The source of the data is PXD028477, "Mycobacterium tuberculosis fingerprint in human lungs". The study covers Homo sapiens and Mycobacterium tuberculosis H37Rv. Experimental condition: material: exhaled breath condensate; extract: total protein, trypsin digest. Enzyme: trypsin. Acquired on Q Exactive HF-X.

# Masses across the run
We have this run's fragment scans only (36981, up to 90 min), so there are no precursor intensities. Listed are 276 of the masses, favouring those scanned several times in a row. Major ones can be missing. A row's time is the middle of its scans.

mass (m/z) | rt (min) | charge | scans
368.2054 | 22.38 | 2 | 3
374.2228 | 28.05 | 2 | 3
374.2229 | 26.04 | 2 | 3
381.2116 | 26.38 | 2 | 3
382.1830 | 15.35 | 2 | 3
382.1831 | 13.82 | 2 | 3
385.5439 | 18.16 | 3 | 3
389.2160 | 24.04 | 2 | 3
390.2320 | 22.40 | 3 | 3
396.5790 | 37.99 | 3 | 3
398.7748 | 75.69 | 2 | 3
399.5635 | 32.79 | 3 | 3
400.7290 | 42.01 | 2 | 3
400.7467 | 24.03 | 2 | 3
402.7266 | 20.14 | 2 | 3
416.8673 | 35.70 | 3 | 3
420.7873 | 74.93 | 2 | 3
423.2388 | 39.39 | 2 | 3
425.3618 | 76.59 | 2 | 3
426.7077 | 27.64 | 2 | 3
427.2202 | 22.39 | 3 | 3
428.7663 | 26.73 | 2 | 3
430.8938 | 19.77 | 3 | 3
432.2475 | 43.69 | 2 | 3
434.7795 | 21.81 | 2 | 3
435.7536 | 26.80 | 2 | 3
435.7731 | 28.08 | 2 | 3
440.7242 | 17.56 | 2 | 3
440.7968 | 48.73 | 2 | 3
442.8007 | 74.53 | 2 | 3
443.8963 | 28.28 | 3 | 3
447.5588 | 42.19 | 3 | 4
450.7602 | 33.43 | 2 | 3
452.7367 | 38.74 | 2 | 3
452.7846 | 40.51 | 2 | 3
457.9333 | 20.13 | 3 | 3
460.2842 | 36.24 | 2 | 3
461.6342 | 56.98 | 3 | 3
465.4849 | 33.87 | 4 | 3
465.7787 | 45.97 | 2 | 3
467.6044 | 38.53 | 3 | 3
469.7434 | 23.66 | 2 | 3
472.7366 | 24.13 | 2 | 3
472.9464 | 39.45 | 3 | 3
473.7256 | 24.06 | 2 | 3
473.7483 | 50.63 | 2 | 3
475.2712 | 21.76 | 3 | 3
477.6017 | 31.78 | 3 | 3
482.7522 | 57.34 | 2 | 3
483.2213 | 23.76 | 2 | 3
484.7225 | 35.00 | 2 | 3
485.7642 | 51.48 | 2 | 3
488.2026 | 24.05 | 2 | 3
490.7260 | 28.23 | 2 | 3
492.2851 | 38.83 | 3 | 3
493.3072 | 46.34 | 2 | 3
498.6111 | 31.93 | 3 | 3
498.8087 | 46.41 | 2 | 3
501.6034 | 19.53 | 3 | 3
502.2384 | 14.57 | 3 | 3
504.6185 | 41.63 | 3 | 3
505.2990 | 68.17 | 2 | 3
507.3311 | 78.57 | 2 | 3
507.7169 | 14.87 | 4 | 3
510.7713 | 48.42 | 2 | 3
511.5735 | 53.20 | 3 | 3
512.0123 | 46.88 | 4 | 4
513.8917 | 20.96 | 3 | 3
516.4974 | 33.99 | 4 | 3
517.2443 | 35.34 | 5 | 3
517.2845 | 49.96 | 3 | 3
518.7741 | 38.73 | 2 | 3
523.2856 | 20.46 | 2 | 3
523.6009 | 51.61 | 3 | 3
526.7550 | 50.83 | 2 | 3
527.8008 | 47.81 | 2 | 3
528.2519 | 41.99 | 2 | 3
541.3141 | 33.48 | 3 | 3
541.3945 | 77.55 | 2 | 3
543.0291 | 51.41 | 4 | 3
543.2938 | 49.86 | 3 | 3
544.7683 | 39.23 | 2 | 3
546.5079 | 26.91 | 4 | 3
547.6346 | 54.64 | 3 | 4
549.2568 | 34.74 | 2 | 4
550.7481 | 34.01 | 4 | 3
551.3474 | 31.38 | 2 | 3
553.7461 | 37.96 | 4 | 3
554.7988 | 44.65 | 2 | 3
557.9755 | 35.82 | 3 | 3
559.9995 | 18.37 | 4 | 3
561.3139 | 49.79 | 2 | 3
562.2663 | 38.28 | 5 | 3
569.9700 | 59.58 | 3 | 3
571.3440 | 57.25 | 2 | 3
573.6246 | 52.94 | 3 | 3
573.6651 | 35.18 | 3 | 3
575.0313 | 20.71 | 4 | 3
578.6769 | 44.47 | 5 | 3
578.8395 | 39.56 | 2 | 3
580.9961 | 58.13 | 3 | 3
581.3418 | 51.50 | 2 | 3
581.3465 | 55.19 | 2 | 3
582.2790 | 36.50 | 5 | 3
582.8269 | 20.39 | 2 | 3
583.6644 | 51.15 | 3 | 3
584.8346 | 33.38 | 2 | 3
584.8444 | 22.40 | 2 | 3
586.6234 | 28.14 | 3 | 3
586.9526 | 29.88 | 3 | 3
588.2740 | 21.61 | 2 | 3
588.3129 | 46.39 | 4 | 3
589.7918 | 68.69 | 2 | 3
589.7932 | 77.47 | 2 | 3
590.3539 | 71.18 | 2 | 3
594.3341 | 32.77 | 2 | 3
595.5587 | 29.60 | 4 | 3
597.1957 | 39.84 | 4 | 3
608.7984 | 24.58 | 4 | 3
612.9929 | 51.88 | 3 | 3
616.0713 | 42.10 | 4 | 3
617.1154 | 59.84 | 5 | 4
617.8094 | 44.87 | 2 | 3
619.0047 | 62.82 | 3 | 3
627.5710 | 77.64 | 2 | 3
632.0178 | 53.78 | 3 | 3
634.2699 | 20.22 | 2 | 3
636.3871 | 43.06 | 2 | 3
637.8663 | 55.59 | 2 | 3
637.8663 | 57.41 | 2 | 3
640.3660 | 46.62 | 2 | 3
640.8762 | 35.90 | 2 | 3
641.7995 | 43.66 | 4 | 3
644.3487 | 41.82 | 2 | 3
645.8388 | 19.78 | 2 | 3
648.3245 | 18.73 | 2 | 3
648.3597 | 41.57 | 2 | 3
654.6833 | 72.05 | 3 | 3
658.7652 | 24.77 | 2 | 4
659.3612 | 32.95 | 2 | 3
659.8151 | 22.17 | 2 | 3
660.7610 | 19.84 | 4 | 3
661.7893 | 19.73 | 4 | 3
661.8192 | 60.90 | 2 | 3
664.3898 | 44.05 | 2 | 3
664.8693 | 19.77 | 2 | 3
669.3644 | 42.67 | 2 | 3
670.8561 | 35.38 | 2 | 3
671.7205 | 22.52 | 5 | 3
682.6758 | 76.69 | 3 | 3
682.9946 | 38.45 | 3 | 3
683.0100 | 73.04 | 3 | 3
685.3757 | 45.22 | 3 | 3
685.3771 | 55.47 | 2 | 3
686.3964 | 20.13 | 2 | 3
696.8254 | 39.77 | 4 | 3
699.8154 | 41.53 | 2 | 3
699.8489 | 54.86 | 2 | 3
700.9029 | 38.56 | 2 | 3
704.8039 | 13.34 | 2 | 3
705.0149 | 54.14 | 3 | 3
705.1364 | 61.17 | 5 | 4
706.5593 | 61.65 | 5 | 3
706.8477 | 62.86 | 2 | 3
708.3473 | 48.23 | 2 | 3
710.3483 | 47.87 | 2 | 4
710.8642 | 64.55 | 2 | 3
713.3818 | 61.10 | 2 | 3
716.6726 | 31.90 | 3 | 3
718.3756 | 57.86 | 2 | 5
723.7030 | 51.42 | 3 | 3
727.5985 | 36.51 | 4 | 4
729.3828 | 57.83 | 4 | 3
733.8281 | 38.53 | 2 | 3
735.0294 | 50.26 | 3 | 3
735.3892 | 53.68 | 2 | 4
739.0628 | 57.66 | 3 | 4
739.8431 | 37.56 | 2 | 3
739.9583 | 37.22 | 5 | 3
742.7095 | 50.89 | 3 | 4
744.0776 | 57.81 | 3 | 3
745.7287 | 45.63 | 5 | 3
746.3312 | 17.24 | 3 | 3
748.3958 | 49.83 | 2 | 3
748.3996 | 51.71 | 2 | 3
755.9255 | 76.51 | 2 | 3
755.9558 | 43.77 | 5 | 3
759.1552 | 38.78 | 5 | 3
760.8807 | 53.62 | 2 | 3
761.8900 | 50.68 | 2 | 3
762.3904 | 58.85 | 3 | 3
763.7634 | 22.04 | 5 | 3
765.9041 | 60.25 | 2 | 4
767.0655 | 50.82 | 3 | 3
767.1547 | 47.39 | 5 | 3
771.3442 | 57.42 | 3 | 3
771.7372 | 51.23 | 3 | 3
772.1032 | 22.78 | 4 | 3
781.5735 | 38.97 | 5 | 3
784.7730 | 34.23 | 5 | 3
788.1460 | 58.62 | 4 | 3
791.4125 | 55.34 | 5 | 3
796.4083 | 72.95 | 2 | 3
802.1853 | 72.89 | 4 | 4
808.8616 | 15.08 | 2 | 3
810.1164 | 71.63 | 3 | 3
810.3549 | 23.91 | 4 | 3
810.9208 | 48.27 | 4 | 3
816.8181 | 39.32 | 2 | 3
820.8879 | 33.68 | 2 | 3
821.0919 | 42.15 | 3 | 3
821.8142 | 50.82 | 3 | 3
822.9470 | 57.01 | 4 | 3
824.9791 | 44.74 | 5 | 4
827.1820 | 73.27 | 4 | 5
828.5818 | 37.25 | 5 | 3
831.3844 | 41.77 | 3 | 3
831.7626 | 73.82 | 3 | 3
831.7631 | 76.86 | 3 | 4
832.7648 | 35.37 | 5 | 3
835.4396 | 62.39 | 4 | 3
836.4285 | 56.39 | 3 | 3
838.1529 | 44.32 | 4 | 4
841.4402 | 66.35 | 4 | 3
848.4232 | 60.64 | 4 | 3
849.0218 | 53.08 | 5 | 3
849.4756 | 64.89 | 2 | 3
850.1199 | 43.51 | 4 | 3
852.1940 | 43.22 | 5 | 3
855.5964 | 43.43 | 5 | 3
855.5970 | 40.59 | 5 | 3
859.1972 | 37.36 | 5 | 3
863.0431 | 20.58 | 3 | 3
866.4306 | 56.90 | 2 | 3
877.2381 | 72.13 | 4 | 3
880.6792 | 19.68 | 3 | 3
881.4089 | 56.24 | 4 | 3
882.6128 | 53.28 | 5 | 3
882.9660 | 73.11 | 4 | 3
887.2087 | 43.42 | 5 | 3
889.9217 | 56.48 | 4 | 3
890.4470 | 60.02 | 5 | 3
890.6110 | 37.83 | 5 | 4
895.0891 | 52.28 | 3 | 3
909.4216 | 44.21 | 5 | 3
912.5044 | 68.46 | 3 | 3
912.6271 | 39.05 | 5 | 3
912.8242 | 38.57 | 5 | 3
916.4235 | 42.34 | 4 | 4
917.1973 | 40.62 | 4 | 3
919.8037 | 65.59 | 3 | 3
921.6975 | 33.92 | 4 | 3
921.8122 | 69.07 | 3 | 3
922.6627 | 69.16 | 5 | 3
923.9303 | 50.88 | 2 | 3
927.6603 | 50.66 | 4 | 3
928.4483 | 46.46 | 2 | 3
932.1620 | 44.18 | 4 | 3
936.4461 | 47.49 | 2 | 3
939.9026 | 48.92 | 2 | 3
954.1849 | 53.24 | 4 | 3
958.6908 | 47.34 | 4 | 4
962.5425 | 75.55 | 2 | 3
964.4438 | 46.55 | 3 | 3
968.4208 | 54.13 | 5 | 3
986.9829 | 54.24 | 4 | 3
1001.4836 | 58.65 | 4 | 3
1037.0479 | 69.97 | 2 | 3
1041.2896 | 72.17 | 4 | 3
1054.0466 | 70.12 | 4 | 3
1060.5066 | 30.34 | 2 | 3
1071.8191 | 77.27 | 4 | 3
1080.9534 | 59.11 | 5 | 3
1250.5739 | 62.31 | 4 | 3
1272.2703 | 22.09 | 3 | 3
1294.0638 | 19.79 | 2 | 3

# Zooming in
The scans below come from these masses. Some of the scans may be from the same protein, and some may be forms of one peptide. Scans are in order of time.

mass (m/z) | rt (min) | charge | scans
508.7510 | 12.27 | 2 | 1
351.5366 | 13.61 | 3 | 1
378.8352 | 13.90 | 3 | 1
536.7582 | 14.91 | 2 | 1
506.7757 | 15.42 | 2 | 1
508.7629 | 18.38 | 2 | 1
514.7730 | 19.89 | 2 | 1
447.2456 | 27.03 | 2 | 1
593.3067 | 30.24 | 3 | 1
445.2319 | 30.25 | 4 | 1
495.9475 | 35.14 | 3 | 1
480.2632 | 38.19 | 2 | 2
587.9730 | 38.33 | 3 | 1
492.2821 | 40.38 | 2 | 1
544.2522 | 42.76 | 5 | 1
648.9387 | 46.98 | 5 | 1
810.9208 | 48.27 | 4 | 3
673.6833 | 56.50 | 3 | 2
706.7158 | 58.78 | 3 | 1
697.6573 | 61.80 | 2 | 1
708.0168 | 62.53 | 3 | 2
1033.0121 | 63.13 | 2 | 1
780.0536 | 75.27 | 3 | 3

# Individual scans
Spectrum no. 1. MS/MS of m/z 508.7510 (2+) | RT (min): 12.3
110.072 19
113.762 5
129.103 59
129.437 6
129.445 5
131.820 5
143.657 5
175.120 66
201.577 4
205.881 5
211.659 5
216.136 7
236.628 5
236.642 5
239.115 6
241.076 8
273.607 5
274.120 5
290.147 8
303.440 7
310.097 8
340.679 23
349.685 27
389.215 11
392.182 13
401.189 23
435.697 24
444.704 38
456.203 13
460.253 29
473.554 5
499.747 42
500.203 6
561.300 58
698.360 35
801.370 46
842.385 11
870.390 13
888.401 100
Ions assigned: y1 +R at 175.120; y2 +D at 290.147; y3 +V at 389.215; y4 +A at 460.253; y5 +T at 561.300; y6 +H at 698.360; y6++ at 349.685; y7 +C at 801.370; y7++ at 401.189; y8 +S at 888.401; y8++ at 444.704; b2 +KS at 216.136; b4 +CH at 456.203; b8 at 842.385; y6-H2O++ at 340.679; y7-H2O++ at 392.182; y8-H2O at 870.390; y8-H2O++ at 435.697; precursor-H2O++ at 499.747; int HT at 239.115; int CH at 241.076; immonium H at 110.072
Peptide candidates:
- KSCHTAVDR - firm, 99%

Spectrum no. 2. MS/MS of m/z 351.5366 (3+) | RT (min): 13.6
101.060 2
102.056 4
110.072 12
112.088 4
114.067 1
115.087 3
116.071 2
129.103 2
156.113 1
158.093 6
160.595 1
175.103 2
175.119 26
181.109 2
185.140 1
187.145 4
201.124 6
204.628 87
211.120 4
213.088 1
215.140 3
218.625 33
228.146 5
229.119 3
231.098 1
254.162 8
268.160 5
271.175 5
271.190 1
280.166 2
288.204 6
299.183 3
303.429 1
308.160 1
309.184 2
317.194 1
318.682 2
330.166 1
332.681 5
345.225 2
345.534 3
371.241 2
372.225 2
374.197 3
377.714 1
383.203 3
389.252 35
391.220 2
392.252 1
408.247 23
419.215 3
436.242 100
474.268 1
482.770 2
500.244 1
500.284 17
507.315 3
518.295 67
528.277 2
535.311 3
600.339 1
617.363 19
Ions assigned: y1 +R at 175.119; y2 +L at 288.204; y3 +T at 389.252; y4 +E at 518.295; y5 +V at 617.363; y5++ at 309.184; y6++ +H at 377.714; b2 +AR at 228.146; b3 +A at 299.183; b4 +H at 436.242; b4++ at 218.625; b5 +V at 535.311; b5++ at 268.160; b6++ +E at 332.681; b7++ +T at 383.203; y1-NH3 at 158.093; y2-NH3 at 271.175; y3-H2O at 371.241; y3-NH3 at 372.225; y4-H2O at 500.284; y5-NH3 at 600.339; y8-NH3++ at 482.770; b2-NH3 at 211.120; b4-NH3 at 419.215; b7-H2O++ at 374.197; a3 at 271.190; a4 at 408.247; a5 at 507.315; precursor-H2O+++ at 345.534; int TL-CO at 187.145; int VE-CO at 201.124; int ET-H2O at 213.088; int TL at 215.140; int VE at 229.119; int ET at 231.098; int VET at 330.166; immonium E at 102.056; immonium H at 110.072; immonium R-NH3 at 112.088
Peptide candidates:
- ARAHVETLR - firm, 99%

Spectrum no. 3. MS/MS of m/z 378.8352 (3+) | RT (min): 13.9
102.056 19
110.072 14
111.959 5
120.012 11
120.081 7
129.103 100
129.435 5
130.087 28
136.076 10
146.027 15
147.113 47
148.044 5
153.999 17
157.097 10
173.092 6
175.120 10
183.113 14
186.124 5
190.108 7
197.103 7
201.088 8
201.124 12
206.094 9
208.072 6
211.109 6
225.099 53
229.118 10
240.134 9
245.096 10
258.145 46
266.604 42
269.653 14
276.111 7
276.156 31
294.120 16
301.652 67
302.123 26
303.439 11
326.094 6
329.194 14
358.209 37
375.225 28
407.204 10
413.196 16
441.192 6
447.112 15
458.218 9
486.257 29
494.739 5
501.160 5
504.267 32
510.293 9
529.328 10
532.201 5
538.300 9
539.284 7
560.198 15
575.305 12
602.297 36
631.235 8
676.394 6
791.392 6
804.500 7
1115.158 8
Ions assigned: y1 +K at 147.113; y2 +E at 276.156; y3 +V at 375.225; y4 +E at 504.267; y5 +A at 575.305; b2 +SH at 225.099; b3 +C(+119.00) at 447.112; b4 +I at 560.198; b5 +A at 631.235; y1-H2O at 129.103; y1-NH3 at 130.087; y2-H2O at 258.145; y4-H2O at 486.257; a2 at 197.103; a4 at 532.201; immonium E at 102.056; immonium H at 110.072
Peptide candidates:
- SHC(+119.00)IAEVEK - good, 90%

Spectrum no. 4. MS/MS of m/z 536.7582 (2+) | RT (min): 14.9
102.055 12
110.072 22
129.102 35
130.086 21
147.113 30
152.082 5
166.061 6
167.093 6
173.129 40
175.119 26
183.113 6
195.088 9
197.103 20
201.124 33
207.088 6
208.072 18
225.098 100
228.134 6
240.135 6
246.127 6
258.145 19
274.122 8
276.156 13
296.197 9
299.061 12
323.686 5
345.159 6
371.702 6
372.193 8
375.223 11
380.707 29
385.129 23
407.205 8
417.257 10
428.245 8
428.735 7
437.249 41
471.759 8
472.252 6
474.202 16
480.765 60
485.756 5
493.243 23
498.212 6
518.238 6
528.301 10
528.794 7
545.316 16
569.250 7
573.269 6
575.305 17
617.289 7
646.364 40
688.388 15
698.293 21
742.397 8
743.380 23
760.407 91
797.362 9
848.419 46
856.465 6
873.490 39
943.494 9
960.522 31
Compared with scan 3, the neutral mass is about 61.98 Da lighter. The peaks in common include that scan's b2, y1, y2, y3 and y5. Shifted by that mass: that scan's b3 to 385.129, b4 to 498.212, b5 to 569.250.
Ions assigned: y1 +K at 147.113; y2 +E at 276.156; y3 +V at 375.223; y5 +AE at 575.305; y6 +I at 688.388; y7 +C(+57.02) at 848.419; y8++ +H at 493.243; b2 +SH at 225.098; b3 +C(+57.02) at 385.129; b4 +I at 498.212; b5 +A at 569.250; b6 +E at 698.293; b7 +V at 797.362; y1-H2O at 129.102; y1-NH3 at 130.086; y2-H2O at 258.145; b2-H2O at 207.088; a2 at 197.103; int C(+57.02)IA at 345.159; int C(+57.02)IAE at 474.202; immonium E at 102.055; immonium H at 110.072
Peptide candidates:
- SHC(+57.02)IAEVEK - firm, 99%
Probable co-eluting peptide: LSINTQNKR [z=2] - y1 at 175.119; b2 at 201.124; y3 at 417.257; y4 at 545.316; y5 at 646.364; y6 at 760.407; y7 at 873.490; y8 at 960.522

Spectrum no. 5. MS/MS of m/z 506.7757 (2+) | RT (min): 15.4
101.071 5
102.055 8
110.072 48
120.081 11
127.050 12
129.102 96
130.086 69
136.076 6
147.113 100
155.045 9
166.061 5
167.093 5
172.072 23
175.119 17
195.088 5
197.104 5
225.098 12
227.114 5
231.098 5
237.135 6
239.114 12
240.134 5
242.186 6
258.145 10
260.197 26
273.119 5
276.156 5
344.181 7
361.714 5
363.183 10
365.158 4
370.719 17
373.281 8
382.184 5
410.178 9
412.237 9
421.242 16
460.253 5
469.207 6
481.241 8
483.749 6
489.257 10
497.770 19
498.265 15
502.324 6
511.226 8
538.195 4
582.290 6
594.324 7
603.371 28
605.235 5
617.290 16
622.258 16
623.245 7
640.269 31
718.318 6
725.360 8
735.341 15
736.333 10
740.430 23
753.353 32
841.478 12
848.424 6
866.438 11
Ions assigned: y1 +K at 147.113; y2 +L at 260.197; y3 +I at 373.281; y4 +E at 502.324; y5 +T at 603.371; y6 +H at 740.430; y6++ at 370.719; y7 +T at 841.478; y7++ at 421.242; b2 +GN at 172.072; b3 +T at 273.119; b4 +H at 410.178; b5 +T at 511.226; b6 +E at 640.269; b7 +I at 753.353; b8 +L at 866.438; y1-H2O at 129.102; y1-NH3 at 130.086; y2-H2O at 242.186; y6-H2O++ at 361.714; y7-H2O++ at 412.237; b2-NH3 at 155.045; b6-H2O at 622.258; b6-NH3 at 623.245; b7-H2O at 735.341; b7-NH3 at 736.333; b8-H2O at 848.424; a4 at 382.184; a7 at 725.360; precursor-H2O++ at 497.770; precursor-NH3++ at 498.265; int TE at 231.098; int TH at 239.114; int TEI at 344.181; int THTE at 469.207; int HTEI at 481.241; immonium E at 102.055; immonium H at 110.072
Peptide candidates:
- GNTHTEILK - firm, 99%

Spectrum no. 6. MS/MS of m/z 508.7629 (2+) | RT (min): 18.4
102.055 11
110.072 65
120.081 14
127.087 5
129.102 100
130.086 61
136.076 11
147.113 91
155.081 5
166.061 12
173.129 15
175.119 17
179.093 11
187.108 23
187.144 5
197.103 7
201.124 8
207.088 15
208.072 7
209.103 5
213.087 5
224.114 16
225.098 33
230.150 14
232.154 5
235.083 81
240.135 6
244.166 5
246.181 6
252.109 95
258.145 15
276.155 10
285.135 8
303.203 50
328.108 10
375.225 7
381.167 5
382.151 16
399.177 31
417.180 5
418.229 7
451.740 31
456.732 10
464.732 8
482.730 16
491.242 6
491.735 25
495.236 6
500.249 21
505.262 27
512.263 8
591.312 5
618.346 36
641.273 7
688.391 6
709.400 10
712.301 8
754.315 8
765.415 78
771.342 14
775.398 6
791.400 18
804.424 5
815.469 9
Ions assigned: y1 +K at 147.113; y2 +V at 246.181; y3 +G at 303.203; y4 +D at 418.229; y5 +S at 505.262; y6 +I at 618.346; y7 +F at 765.415; y8++ +H at 451.740; b2 +NH at 252.109; b3 +F at 399.177; b4 +I at 512.263; b7 +SDG at 771.342; y1-H2O at 129.102; y1-NH3 at 130.086; b2-NH3 at 235.083; b3-H2O at 381.167; b3-NH3 at 382.151; b4-NH3 at 495.236; b7-NH3 at 754.315; a2 at 224.114; precursor-NH3++ at 500.249; int IS-CO at 173.129; int IS at 201.124; int HF at 285.135; immonium H at 110.072; immonium F at 120.081
Peptide candidates:
- NHFISDGVK - firm, 99%

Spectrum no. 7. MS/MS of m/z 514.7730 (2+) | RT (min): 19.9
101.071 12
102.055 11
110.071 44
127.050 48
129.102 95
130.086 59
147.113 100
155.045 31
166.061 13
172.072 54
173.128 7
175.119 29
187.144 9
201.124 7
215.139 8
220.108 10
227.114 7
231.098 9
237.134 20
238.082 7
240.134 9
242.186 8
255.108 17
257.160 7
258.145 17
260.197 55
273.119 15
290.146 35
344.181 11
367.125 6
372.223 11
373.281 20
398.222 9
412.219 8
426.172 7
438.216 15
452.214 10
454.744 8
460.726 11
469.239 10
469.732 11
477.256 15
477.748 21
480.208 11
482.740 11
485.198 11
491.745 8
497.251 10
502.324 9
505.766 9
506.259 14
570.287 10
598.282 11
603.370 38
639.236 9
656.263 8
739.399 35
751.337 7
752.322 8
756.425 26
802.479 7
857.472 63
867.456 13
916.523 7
Against scan 5, the neutral mass is about 15.99 Da heavier. The peaks in common include scan 5's b2, b3, y1, y2, y3, y4 and y5. Shifted by that mass: that scan's b4 to 426.172, b6 to 656.263, y6 to 756.425, y7 to 857.472.
Ions assigned: y1 +K at 147.113; y2 +L at 260.197; y3 +I at 373.281; y4 +E at 502.324; y5 +T at 603.370; y6 +H(+15.99) at 756.425; y7 +T at 857.472; b2 +GN at 172.072; b3 +T at 273.119; b4 +H(+15.99) at 426.172; b6 +TE at 656.263; y1-H2O at 129.102; y1-NH3 at 130.086; y2-H2O at 242.186; y6-NH3 at 739.399; y8-H2O++ at 477.256; y8-NH3++ at 477.748; b2-NH3 at 155.045; b3-H2O at 255.108; b6-NH3 at 639.236; b7-H2O at 751.337; b7-NH3 at 752.322; precursor-H2O++ at 505.766; precursor-NH3++ at 506.259; int TE at 231.098; int TEI at 344.181; int TH(+15.99)TE at 485.198; immonium E at 102.055; immonium H at 110.071
Peptide candidates:
- GNTH(+15.99)TEILK - good, 90%

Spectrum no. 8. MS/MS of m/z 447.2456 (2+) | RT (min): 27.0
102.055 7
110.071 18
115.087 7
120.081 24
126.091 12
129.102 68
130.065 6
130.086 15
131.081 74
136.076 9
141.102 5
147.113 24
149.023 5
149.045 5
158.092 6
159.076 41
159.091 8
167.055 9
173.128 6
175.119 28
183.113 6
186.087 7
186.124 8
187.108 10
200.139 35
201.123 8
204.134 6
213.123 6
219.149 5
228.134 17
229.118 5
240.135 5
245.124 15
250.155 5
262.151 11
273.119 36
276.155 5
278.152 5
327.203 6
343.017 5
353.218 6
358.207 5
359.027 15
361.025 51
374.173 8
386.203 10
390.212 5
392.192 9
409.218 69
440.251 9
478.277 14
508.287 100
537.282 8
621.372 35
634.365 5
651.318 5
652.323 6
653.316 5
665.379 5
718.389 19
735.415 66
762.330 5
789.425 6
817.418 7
Ions assigned: y1 +R at 175.119; y2 +S at 262.151; y3 +F at 409.218; y4 +V at 508.287; y5 +L at 621.372; y6 +N at 735.415; b2 +SA at 159.076; b3 +N at 273.119; b4 +L at 386.203; y1-NH3 at 158.092; y3-NH3 at 392.192; y6-NH3 at 718.389; y7-NH3 at 789.425; a2 at 131.081; a3 at 245.124; a4 at 358.207; int AN at 186.087; int NL-CO at 200.139; int NL at 228.134; int NLV at 327.203; immonium F at 120.081
Peptide candidates:
- SANLVFSR - firm, 99%

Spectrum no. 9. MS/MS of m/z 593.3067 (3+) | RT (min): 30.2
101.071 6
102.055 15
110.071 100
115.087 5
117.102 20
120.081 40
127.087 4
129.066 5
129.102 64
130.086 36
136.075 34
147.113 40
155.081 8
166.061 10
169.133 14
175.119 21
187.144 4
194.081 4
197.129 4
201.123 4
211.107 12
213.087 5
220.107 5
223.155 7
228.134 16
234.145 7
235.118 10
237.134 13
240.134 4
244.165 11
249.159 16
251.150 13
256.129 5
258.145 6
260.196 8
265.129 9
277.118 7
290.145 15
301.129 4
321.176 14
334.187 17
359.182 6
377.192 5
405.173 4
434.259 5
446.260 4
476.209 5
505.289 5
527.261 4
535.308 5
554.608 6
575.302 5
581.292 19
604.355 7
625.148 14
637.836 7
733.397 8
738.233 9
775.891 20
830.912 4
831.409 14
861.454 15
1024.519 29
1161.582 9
Ions assigned: y1 +R at 175.119; y2 +W(+15.99) at 377.192; y3 +K at 505.289; y4 +V at 604.355; y5 +E at 733.397; y6 +Q at 861.454; y7 +Y at 1024.519; y8 +H at 1161.582; y8++ at 581.292; y9++ +L at 637.836; y11++ +FE at 775.891; b2 +VQ at 228.134; y2-H2O at 359.182; y12-H2O++ at 830.912; y12-NH3++ at 831.409; b2-NH3 at 211.107; int LH-CO at 223.155; int LH at 251.150; int FE at 277.118; int HY at 301.129; int QFE at 405.173; int FELH at 527.261; immonium Q at 101.071; immonium E at 102.055; immonium H at 110.071; immonium F at 120.081; immonium Y at 136.075
Peptide candidates:
- VQFELHYQEVKW(+15.99)R - good, 90%

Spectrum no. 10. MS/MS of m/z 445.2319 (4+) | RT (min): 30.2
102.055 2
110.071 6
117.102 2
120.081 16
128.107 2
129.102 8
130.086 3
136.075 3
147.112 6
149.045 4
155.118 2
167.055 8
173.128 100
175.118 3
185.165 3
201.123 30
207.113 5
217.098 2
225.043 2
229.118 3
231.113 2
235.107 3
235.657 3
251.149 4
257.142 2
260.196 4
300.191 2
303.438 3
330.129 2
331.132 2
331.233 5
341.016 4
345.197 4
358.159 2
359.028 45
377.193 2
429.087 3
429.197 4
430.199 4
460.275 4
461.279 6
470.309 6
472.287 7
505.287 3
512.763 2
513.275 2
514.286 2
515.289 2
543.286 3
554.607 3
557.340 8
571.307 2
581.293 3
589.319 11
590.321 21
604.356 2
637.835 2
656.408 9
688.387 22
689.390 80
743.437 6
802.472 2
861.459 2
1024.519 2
Ions assigned: y1 +R at 175.118; y2 +W(+15.99) at 377.193; y3 +K at 505.287; y4 +V at 604.356; y6 +QE at 861.459; y7 +Y at 1024.519; y7++ at 512.763; y8++ +H at 581.293; y9++ +L at 637.835; immonium E at 102.055; immonium H at 110.071; immonium F at 120.081; immonium Y at 136.075
Peptide candidates:
- VQFELHYQEVKW(+15.99)R - tentative, 40%
- anything else - tentative, 60%

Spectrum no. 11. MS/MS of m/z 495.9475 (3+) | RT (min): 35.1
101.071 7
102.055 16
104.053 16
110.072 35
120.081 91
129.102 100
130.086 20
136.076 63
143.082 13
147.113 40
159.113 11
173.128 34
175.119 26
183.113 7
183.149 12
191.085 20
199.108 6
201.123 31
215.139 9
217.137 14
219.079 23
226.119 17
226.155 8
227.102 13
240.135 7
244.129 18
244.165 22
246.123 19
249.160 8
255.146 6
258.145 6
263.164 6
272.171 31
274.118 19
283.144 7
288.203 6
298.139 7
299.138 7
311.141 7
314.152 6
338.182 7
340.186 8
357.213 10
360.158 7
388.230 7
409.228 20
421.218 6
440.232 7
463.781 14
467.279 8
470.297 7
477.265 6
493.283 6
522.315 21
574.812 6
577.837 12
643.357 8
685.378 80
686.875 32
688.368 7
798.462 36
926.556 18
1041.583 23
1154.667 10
Ions assigned: y1 +R at 175.119; y2 +P at 272.171; y3 +H at 409.228; y4 +I at 522.315; y5 +Y at 685.378; y6 +I at 798.462; y7 +K at 926.556; y7++ at 463.781; y8 +D at 1041.583; y9 +L at 1154.667; y9++ at 577.837; y10++ +M at 643.357; y11++ +S at 686.875; b2 +IS at 201.123; b6 at 688.368; y2-NH3 at 255.146; b2-H2O at 183.113; b3-H2O at 314.152; a2 at 173.128; int SM-CO at 191.085; int SM at 219.079; int DK at 244.129; int LDK at 357.213; int MLD at 360.158; int LDKI at 470.297; immonium M at 104.053; immonium H at 110.072; immonium Y at 136.076
Peptide candidates:
- ISMLDKIYIHPR - firm, 99%

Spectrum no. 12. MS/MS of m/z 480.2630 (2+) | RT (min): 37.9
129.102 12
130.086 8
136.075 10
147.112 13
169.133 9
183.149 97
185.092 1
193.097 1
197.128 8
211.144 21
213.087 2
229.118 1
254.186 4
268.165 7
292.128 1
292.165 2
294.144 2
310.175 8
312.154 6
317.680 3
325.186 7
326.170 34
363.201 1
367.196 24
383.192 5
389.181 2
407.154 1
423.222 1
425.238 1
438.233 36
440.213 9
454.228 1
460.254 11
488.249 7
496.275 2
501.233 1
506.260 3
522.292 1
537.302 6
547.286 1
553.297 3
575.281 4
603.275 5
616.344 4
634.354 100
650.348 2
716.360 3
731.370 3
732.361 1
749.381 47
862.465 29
Ions assigned: y1 +K at 147.112; y2 +Y at 310.175; y3 +G at 367.196; y4 +A at 438.233; y5 +V at 537.302; y6 +P at 634.354; y6++ at 317.680; y7 +D at 749.381; y8 +L at 862.465; b2 +PL at 211.144; b3 +D at 326.170; b4 +P at 423.222; b5 +V at 522.292; b7 +AG at 650.348; y1-H2O at 129.102; y1-NH3 at 130.086; y2-H2O at 292.165; y7-H2O at 731.370; y7-NH3 at 732.361; a2 at 183.149; int PV-CO at 169.133; int DP-CO at 185.092; int PV at 197.128; int DP at 213.087; int LD at 229.118; int PVA at 268.165; int AGY at 292.128; int DPV at 312.154; int PVAG at 325.186; int DPVA at 383.192; int LDPV at 425.238; int PVAGY at 488.249; immonium Y at 136.075
Peptide candidates:
- PLDPVAGYK - firm, 99%

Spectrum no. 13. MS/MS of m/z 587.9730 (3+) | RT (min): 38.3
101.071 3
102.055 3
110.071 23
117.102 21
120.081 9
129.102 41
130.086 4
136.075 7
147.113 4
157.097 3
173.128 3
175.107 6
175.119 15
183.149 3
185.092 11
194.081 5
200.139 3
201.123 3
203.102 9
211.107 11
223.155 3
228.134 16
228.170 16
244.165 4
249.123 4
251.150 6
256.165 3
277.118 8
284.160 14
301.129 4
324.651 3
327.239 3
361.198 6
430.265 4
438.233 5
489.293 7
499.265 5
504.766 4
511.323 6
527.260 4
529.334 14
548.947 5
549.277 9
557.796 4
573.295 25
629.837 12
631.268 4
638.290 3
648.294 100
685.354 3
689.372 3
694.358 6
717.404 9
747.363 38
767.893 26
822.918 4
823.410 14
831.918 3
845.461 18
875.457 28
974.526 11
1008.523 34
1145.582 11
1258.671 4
Compared with scan 9, the neutral mass is about 16.00 Da lighter. Shared peaks include that scan's b2 and y1. Moved by the same mass: that scan's y2 to 361.198, y3 to 489.293, y5 to 717.404, y6 to 845.461, y7 to 1008.523.
Ions assigned: y1 +R at 175.119; y2 +W at 361.198; y3 +K at 489.293; y5 +EV at 717.404; y6 +Q at 845.461; y7 +Y at 1008.523; y7++ at 504.766; y8 +H at 1145.582; y8++ at 573.295; y9 +L at 1258.671; y9++ at 629.837; y10++ +E at 694.358; y11++ +F at 767.893; y12++ +Q at 831.918; b2 +VQ at 228.134; y10-H2O++ at 685.354; y12-H2O++ at 822.918; y12-NH3++ at 823.410; b2-NH3 at 211.107; a2 at 200.139; int FELH at 527.260; immonium Q at 101.071; immonium E at 102.055; immonium H at 110.071; immonium F at 120.081; immonium Y at 136.075
Peptide candidates:
- VQFELHYQEVKWR - firm, 99%

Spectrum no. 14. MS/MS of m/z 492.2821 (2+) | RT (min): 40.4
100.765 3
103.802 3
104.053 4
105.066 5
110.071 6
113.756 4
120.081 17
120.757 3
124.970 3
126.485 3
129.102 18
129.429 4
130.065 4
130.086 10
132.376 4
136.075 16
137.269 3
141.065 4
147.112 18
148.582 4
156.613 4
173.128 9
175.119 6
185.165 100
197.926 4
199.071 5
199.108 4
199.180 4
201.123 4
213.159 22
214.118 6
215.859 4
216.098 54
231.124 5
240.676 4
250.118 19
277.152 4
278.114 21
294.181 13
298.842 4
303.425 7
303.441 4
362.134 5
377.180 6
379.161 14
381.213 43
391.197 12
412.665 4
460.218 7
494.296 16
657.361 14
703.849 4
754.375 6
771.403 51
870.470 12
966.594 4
Ions assigned: y1 +K at 147.112; y2 +F at 294.181; y3 +S at 381.213; y4 +I at 494.296; y5 +Y at 657.361; y6 +N at 771.403; y7 +V at 870.470; b2 +LV at 213.159; y1-H2O at 129.102; y1-NH3 at 130.086; y2-NH3 at 277.152; y6-NH3 at 754.375; a2 at 185.165; int IS-CO at 173.128; int IS at 201.123; int VN at 214.118; int NY-CO at 250.118; int NY at 278.114; int VNY at 377.180; int NYI at 391.197; immonium F at 120.081; immonium Y at 136.075
Peptide candidates:
- LVNYISFK - firm, 99%

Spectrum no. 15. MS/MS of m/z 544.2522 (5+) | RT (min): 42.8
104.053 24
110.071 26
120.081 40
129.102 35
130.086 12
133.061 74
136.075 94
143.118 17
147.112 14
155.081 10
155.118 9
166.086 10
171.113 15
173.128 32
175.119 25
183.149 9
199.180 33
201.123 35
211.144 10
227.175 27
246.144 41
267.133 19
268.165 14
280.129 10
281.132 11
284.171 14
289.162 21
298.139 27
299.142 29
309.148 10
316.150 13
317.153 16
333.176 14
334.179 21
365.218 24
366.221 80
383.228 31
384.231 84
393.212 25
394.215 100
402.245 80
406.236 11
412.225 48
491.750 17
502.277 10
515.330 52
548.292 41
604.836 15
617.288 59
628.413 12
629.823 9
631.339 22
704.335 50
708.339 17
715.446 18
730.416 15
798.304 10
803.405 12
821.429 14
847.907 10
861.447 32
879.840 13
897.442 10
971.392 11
Ions assigned: y1 +R at 175.119; y2 +N at 289.162; y3 +L at 402.245; y4 +I at 515.330; y5 +L at 628.413; y6 +S at 715.446; immonium M at 104.053; immonium Y at 136.075
Peptide candidates:
- CCTKPESERM(+15.99)PCTEDYLSLILNR - fair, 75%
- CCTKP(+15.99)ESERMPCTEDYLSLILNR - speculative, 5%
- CCTKPESERMP(+15.99)CTEDYLSLILNR - speculative, 5%

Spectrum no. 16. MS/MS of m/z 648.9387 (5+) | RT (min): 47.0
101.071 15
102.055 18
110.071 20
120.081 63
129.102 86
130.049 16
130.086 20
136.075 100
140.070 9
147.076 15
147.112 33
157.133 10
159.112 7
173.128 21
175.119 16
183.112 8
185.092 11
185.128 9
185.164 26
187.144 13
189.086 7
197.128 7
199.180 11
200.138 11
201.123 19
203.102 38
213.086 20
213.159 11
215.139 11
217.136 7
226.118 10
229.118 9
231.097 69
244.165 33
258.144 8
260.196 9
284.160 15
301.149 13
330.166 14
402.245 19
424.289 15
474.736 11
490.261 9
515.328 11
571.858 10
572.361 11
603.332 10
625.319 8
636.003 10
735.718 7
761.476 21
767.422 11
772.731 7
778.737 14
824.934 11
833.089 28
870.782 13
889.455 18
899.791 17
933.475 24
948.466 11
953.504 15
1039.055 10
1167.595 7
Ions assigned: y1 +R at 175.119; y9++ at 603.332; y12++ +NTI at 767.422; y13++ +D at 824.934; y14++ +E at 889.455; y15++ +K at 953.504; y15+++ at 636.003; y18+++ +EAV at 735.718; y19++ +E at 1167.595; y19+++ at 778.737; y20+++ +Y at 833.089; y21+++ +L at 870.782; y22+++ +S at 899.791; y23+++ +T at 933.475; b2 +TE at 231.097; b3 +V at 330.166; b2-H2O at 213.086; a2 at 203.102; immonium Q at 101.071; immonium E at 102.055; immonium H at 110.071; immonium Y at 136.075
Peptide candidates:
- TEVLTSLYEEAVKEDNTIHWTRPQKPR - firm, 99%

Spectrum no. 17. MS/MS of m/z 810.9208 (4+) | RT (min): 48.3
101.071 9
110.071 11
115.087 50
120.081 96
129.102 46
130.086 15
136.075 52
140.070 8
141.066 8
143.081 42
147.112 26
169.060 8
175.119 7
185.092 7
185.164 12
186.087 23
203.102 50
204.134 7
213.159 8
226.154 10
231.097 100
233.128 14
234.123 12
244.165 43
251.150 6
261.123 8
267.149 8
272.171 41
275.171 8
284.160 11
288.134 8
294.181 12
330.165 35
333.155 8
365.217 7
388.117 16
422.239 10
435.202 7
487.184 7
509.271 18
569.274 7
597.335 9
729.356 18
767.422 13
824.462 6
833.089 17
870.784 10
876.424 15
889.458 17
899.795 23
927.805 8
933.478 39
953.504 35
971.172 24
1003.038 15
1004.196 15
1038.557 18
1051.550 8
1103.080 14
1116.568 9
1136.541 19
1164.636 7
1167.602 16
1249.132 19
Same neutral mass as scan 16, at another charge. Recurring here: that scan's y12++, y14++, y15++, y19++, y20+++, y21+++, y22+++ and y23+++.
Ions assigned: y1 +R at 175.119; y2 +P at 272.171; y12++ at 767.422; y14++ +ED at 889.458; y15++ +K at 953.504; y16++ +V at 1003.038; y17++ +A at 1038.557; y18++ +E at 1103.080; y19++ +E at 1167.602; y20++ +Y at 1249.132; y20+++ at 833.089; y21+++ +L at 870.784; y22+++ +S at 899.795; y23+++ +T at 933.478; y24+++ +L at 971.172; y25+++ +V at 1004.196; b2 +TE at 231.097; b3 +V at 330.165; a2 at 203.102; int VL-CO at 185.164; int VL at 213.159; int KP at 226.154; int IH at 251.150; int WT at 288.134; immonium Q at 101.071; immonium H at 110.071; immonium Y at 136.075
Peptide candidates:
- TEVLTSLYEEAVKEDNTIHWTRPQKPR - firm, 99%

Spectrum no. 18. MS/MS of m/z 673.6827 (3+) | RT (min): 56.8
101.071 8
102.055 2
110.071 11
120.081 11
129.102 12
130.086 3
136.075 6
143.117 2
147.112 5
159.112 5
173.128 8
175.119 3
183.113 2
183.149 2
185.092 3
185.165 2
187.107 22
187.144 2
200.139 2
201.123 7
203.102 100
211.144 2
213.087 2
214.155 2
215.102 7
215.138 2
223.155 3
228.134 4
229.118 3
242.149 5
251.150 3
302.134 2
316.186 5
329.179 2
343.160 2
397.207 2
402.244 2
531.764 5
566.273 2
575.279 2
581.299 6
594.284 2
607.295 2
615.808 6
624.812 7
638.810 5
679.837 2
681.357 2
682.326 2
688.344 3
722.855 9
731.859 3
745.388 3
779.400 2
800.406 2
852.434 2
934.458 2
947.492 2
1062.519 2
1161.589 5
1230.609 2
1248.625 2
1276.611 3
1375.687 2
Ions assigned: y2 +PS at 203.102; y3 +L at 316.186; b2 +DV at 215.102; b8 at 934.458; b10 +NL at 1161.589; b10++ at 581.299; b11 +D at 1276.611; b11++ at 638.810; b12 +V at 1375.687; b12++ at 688.344; b13++ +S at 731.859; b15++ +IQ at 852.434; y2-H2O at 185.092; b12-NH3++ at 679.837; b13-H2O++ at 722.855; b14-H2O++ at 779.400; a2 at 187.107; a11 at 1248.625; int SI-CO at 173.128; int SI-H2O at 183.113; int LP-CO at 183.149; int LN-CO at 200.139; int SI at 201.123; int LP at 211.144; int PD at 213.087; int IQ-CO at 214.155; int LN at 228.134; int LD at 229.118; int IQ at 242.149; int DVS at 302.134; int SIQ at 329.179; int NLD at 343.160; immonium Q at 101.071; immonium E at 102.055; immonium H at 110.071
Peptide candidates:
- DVPDHKELNLDVSIQLPS - good, 90%

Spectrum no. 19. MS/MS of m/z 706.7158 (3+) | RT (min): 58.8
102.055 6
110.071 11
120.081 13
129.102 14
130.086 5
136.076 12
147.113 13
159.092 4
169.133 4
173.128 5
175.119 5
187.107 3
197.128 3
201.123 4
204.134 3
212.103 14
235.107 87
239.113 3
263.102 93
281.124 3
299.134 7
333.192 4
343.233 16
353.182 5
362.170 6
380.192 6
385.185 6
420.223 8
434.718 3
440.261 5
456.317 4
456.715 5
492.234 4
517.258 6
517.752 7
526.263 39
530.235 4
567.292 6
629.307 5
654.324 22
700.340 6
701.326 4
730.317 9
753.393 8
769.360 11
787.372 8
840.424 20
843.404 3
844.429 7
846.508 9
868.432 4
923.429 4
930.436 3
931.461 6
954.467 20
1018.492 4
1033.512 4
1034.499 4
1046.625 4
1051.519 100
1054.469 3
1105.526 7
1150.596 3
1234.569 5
Ions assigned: y1 +K at 147.113; y3 +PV at 343.233; y4 +L at 456.317; y7 +YNL at 846.508; y9 +TV at 1046.625; b4 at 530.235; b6 +AE at 730.317; b7 +L at 843.404; b8 +S at 930.436; y1-H2O at 129.102; y1-NH3 at 130.086; b8-H2O++ at 456.715; b9-H2O++ at 492.234; immonium E at 102.055; immonium Y at 136.076
Peptide candidates:
- M(+15.99)RPEAELSAATVYNLLPVK - good, 85%
- MRP(+15.99)EAELSAATVYNLLPVK - speculative, 5%

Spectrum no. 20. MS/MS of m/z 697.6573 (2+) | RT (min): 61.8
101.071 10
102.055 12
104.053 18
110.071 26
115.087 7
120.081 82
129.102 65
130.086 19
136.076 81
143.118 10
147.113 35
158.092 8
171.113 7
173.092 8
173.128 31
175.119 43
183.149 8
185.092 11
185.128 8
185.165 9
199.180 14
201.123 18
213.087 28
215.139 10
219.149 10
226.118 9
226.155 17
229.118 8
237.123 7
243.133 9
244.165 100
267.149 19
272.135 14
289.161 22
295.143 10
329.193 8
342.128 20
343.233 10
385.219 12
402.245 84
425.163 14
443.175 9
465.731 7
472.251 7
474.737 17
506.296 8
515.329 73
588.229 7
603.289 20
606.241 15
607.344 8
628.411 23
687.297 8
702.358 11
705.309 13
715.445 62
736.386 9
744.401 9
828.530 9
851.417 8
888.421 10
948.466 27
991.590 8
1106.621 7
Ions assigned: none
Peptide candidates: unknown

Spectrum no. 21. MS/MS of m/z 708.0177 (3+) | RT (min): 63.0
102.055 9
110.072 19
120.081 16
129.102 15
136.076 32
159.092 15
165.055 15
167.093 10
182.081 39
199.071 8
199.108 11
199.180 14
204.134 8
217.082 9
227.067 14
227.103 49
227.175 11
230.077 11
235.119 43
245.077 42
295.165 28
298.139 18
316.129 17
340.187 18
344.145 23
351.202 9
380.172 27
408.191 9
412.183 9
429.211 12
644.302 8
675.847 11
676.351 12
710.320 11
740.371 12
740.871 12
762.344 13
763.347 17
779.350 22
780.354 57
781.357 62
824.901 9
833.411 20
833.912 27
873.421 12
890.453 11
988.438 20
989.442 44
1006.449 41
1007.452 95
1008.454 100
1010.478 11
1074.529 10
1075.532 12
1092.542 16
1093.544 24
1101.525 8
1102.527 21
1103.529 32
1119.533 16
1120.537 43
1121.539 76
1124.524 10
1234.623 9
Ions assigned: y2 +GK at 204.134; y3 +F at 351.202; y7 at 873.421; y8 +H at 1010.478; y9 +N at 1124.524; y11++ +LL at 675.847; y12++ +E at 740.371; y13++ +W at 833.411; b2 +ED at 245.077; b3 +V at 344.145; y1-H2O at 129.102; y13-NH3++ at 824.901; b2-H2O at 227.067; a1 at 102.055; a2 at 217.082; immonium H at 110.072; immonium F at 120.081; immonium W at 159.092; y11++ M+1 at 676.351; y12++ M+1 at 740.871; y13++ M+1 at 833.912
Peptide candidates:
- EDVIWELLNHAQEH(+57.02)FGK - tentative, 55%
- EDVIWELLNHAQE(+57.02)HFGK - speculative, 15%
- anything else - speculative, 30%

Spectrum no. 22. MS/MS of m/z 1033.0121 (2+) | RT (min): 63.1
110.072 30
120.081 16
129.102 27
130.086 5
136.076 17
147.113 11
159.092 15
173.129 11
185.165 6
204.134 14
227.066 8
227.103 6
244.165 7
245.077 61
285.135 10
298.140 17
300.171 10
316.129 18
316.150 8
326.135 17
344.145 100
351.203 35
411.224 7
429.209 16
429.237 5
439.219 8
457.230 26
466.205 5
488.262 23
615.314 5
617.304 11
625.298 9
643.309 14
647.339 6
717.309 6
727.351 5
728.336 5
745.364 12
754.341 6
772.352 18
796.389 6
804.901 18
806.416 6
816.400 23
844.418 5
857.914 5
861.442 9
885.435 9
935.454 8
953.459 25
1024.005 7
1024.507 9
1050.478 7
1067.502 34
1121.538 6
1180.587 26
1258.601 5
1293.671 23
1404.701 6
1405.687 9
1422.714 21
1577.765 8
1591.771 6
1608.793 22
Ions assigned: y1 +K at 147.113; y2 +G at 204.134; y3 +F at 351.203; y4 +H at 488.262; y5 +E at 617.304; y6 +Q at 745.364; y7 +A at 816.400; y8 +H at 953.459; y9 +N at 1067.502; y10 +L at 1180.587; y11 +L at 1293.671; y11++ at 647.339; y12 +E at 1422.714; y13 +W at 1608.793; y13++ at 804.901; y14++ +I at 861.442; b2 +ED at 245.077; b3 +V at 344.145; b4 +I at 457.230; b5 +W at 643.309; b6 +E at 772.352; b7 +L at 885.435; b13 at 1577.765; b14++ +H at 857.914; y1-H2O at 129.102; y1-NH3 at 130.086; y6-H2O at 727.351; y6-NH3 at 728.336; y8-H2O at 935.454; y9-NH3 at 1050.478; y12-H2O at 1404.701; y12-NH3 at 1405.687; y13-NH3 at 1591.771; y13-NH3++ at 796.389; b2-H2O at 227.066; b3-H2O at 326.135; b4-H2O at 439.219; b5-H2O at 625.298; b6-H2O at 754.341; a3 at 316.150; a4 at 429.237; a5 at 615.314; precursor-H2O++ at 1024.005; precursor-NH3++ at 1024.507; int HF at 285.135; int IW at 300.171; int WE at 316.129; int HAQE at 466.205; immonium H at 110.072; immonium F at 120.081; immonium W at 159.092
Peptide candidates:
- EDVIWELLNHAQEHFGK - firm, 99%

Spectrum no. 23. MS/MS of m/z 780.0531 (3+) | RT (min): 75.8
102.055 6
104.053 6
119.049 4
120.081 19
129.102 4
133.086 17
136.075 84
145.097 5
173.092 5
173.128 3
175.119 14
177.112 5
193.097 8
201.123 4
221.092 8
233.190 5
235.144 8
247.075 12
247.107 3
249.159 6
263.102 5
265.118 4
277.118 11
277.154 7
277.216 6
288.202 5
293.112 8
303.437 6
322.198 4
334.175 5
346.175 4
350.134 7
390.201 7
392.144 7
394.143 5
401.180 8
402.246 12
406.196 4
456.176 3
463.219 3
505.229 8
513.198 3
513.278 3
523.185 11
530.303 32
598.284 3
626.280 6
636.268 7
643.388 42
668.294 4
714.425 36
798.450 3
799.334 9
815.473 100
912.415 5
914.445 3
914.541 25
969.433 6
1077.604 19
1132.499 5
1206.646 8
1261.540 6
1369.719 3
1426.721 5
Ions assigned: y1 +R at 175.119; y2 +L at 288.202; y3 +N at 402.246; y4 +Q at 530.303; y5 +L at 643.388; y5++ at 322.198; y6 +A at 714.425; y7 +T at 815.473; y8 +V at 914.541; y9 +Y at 1077.604; y10 +E at 1206.646; y11 +Y at 1369.719; y12 +G at 1426.721; b2 +MD at 247.075; b3 +F at 394.143; b4 +E at 523.185; b5 +L at 636.268; b6 +Y at 799.334; b7 +L at 912.415; b8 +G at 969.433; b9 +Y at 1132.499; b10 +E at 1261.540; y4-NH3 at 513.278; y7-NH3 at 798.450; int TA-CO at 145.097; int TA at 173.092; int VT-CO at 173.128; int GY-CO at 193.097; int VT at 201.123; int GY at 221.092; int LY-CO at 249.159; int DF at 263.102; int YE-CO at 265.118; int FE at 277.118; int LY at 277.154; int YE at 293.112; int YLG at 334.175; int GYE at 350.134; int FEL at 390.201; int DFE at 392.144; int ELY at 406.196; int YEY at 456.176; int LGYE at 463.219; int DFEL at 505.229; int GYEY at 513.198; immonium E at 102.055; immonium M at 104.053; immonium F at 120.081; immonium Y at 136.075
Peptide candidates:
- MDFELYLGYEYVTALQNLR - firm, 99%

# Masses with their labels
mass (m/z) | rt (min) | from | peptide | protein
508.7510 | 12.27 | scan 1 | KSCHTAVDR | -
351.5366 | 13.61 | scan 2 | ARAHVETLR | -
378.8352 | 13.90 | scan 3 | SHC(+119.00)IAEVEK | -
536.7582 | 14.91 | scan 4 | SHC(+57.02)IAEVEK | -
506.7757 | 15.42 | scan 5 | GNTHTEILK | -
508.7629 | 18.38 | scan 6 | NHFISDGVK | -
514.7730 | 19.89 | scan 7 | GNTH(+15.99)TEILK | -
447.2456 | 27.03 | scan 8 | SANLVFSR | -
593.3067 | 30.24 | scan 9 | VQFELHYQEVKW(+15.99)R | ITIH2
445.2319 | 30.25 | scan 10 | VQFELHYQEVKW(+15.99)R (only a guess) | ITIH2, if the peptide is right
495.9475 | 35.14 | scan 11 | ISMLDKIYIHPR | -
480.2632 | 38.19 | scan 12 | PLDPVAGYK | -
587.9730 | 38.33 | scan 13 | VQFELHYQEVKWR | ITIH2
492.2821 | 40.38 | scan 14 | LVNYISFK | -
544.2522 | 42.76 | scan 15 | CCTKPESERM(+15.99)PCTEDYLSLILNR (site uncertain) | -
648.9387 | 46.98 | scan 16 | TEVLTSLYEEAVKEDNTIHWTRPQKPR | -
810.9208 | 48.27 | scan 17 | TEVLTSLYEEAVKEDNTIHWTRPQKPR | -
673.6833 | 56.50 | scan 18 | DVPDHKELNLDVSIQLPS | -
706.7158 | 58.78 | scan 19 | M(+15.99)RPEAELSAATVYNLLPVK (site uncertain) | -
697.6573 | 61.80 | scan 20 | unknown | -
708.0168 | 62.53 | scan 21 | EDVIWELLNHAQEH(+57.02)FGK (uncertain) | -
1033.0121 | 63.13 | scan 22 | EDVIWELLNHAQEHFGK | -
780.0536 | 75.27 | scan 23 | MDFELYLGYEYVTALQNLR | -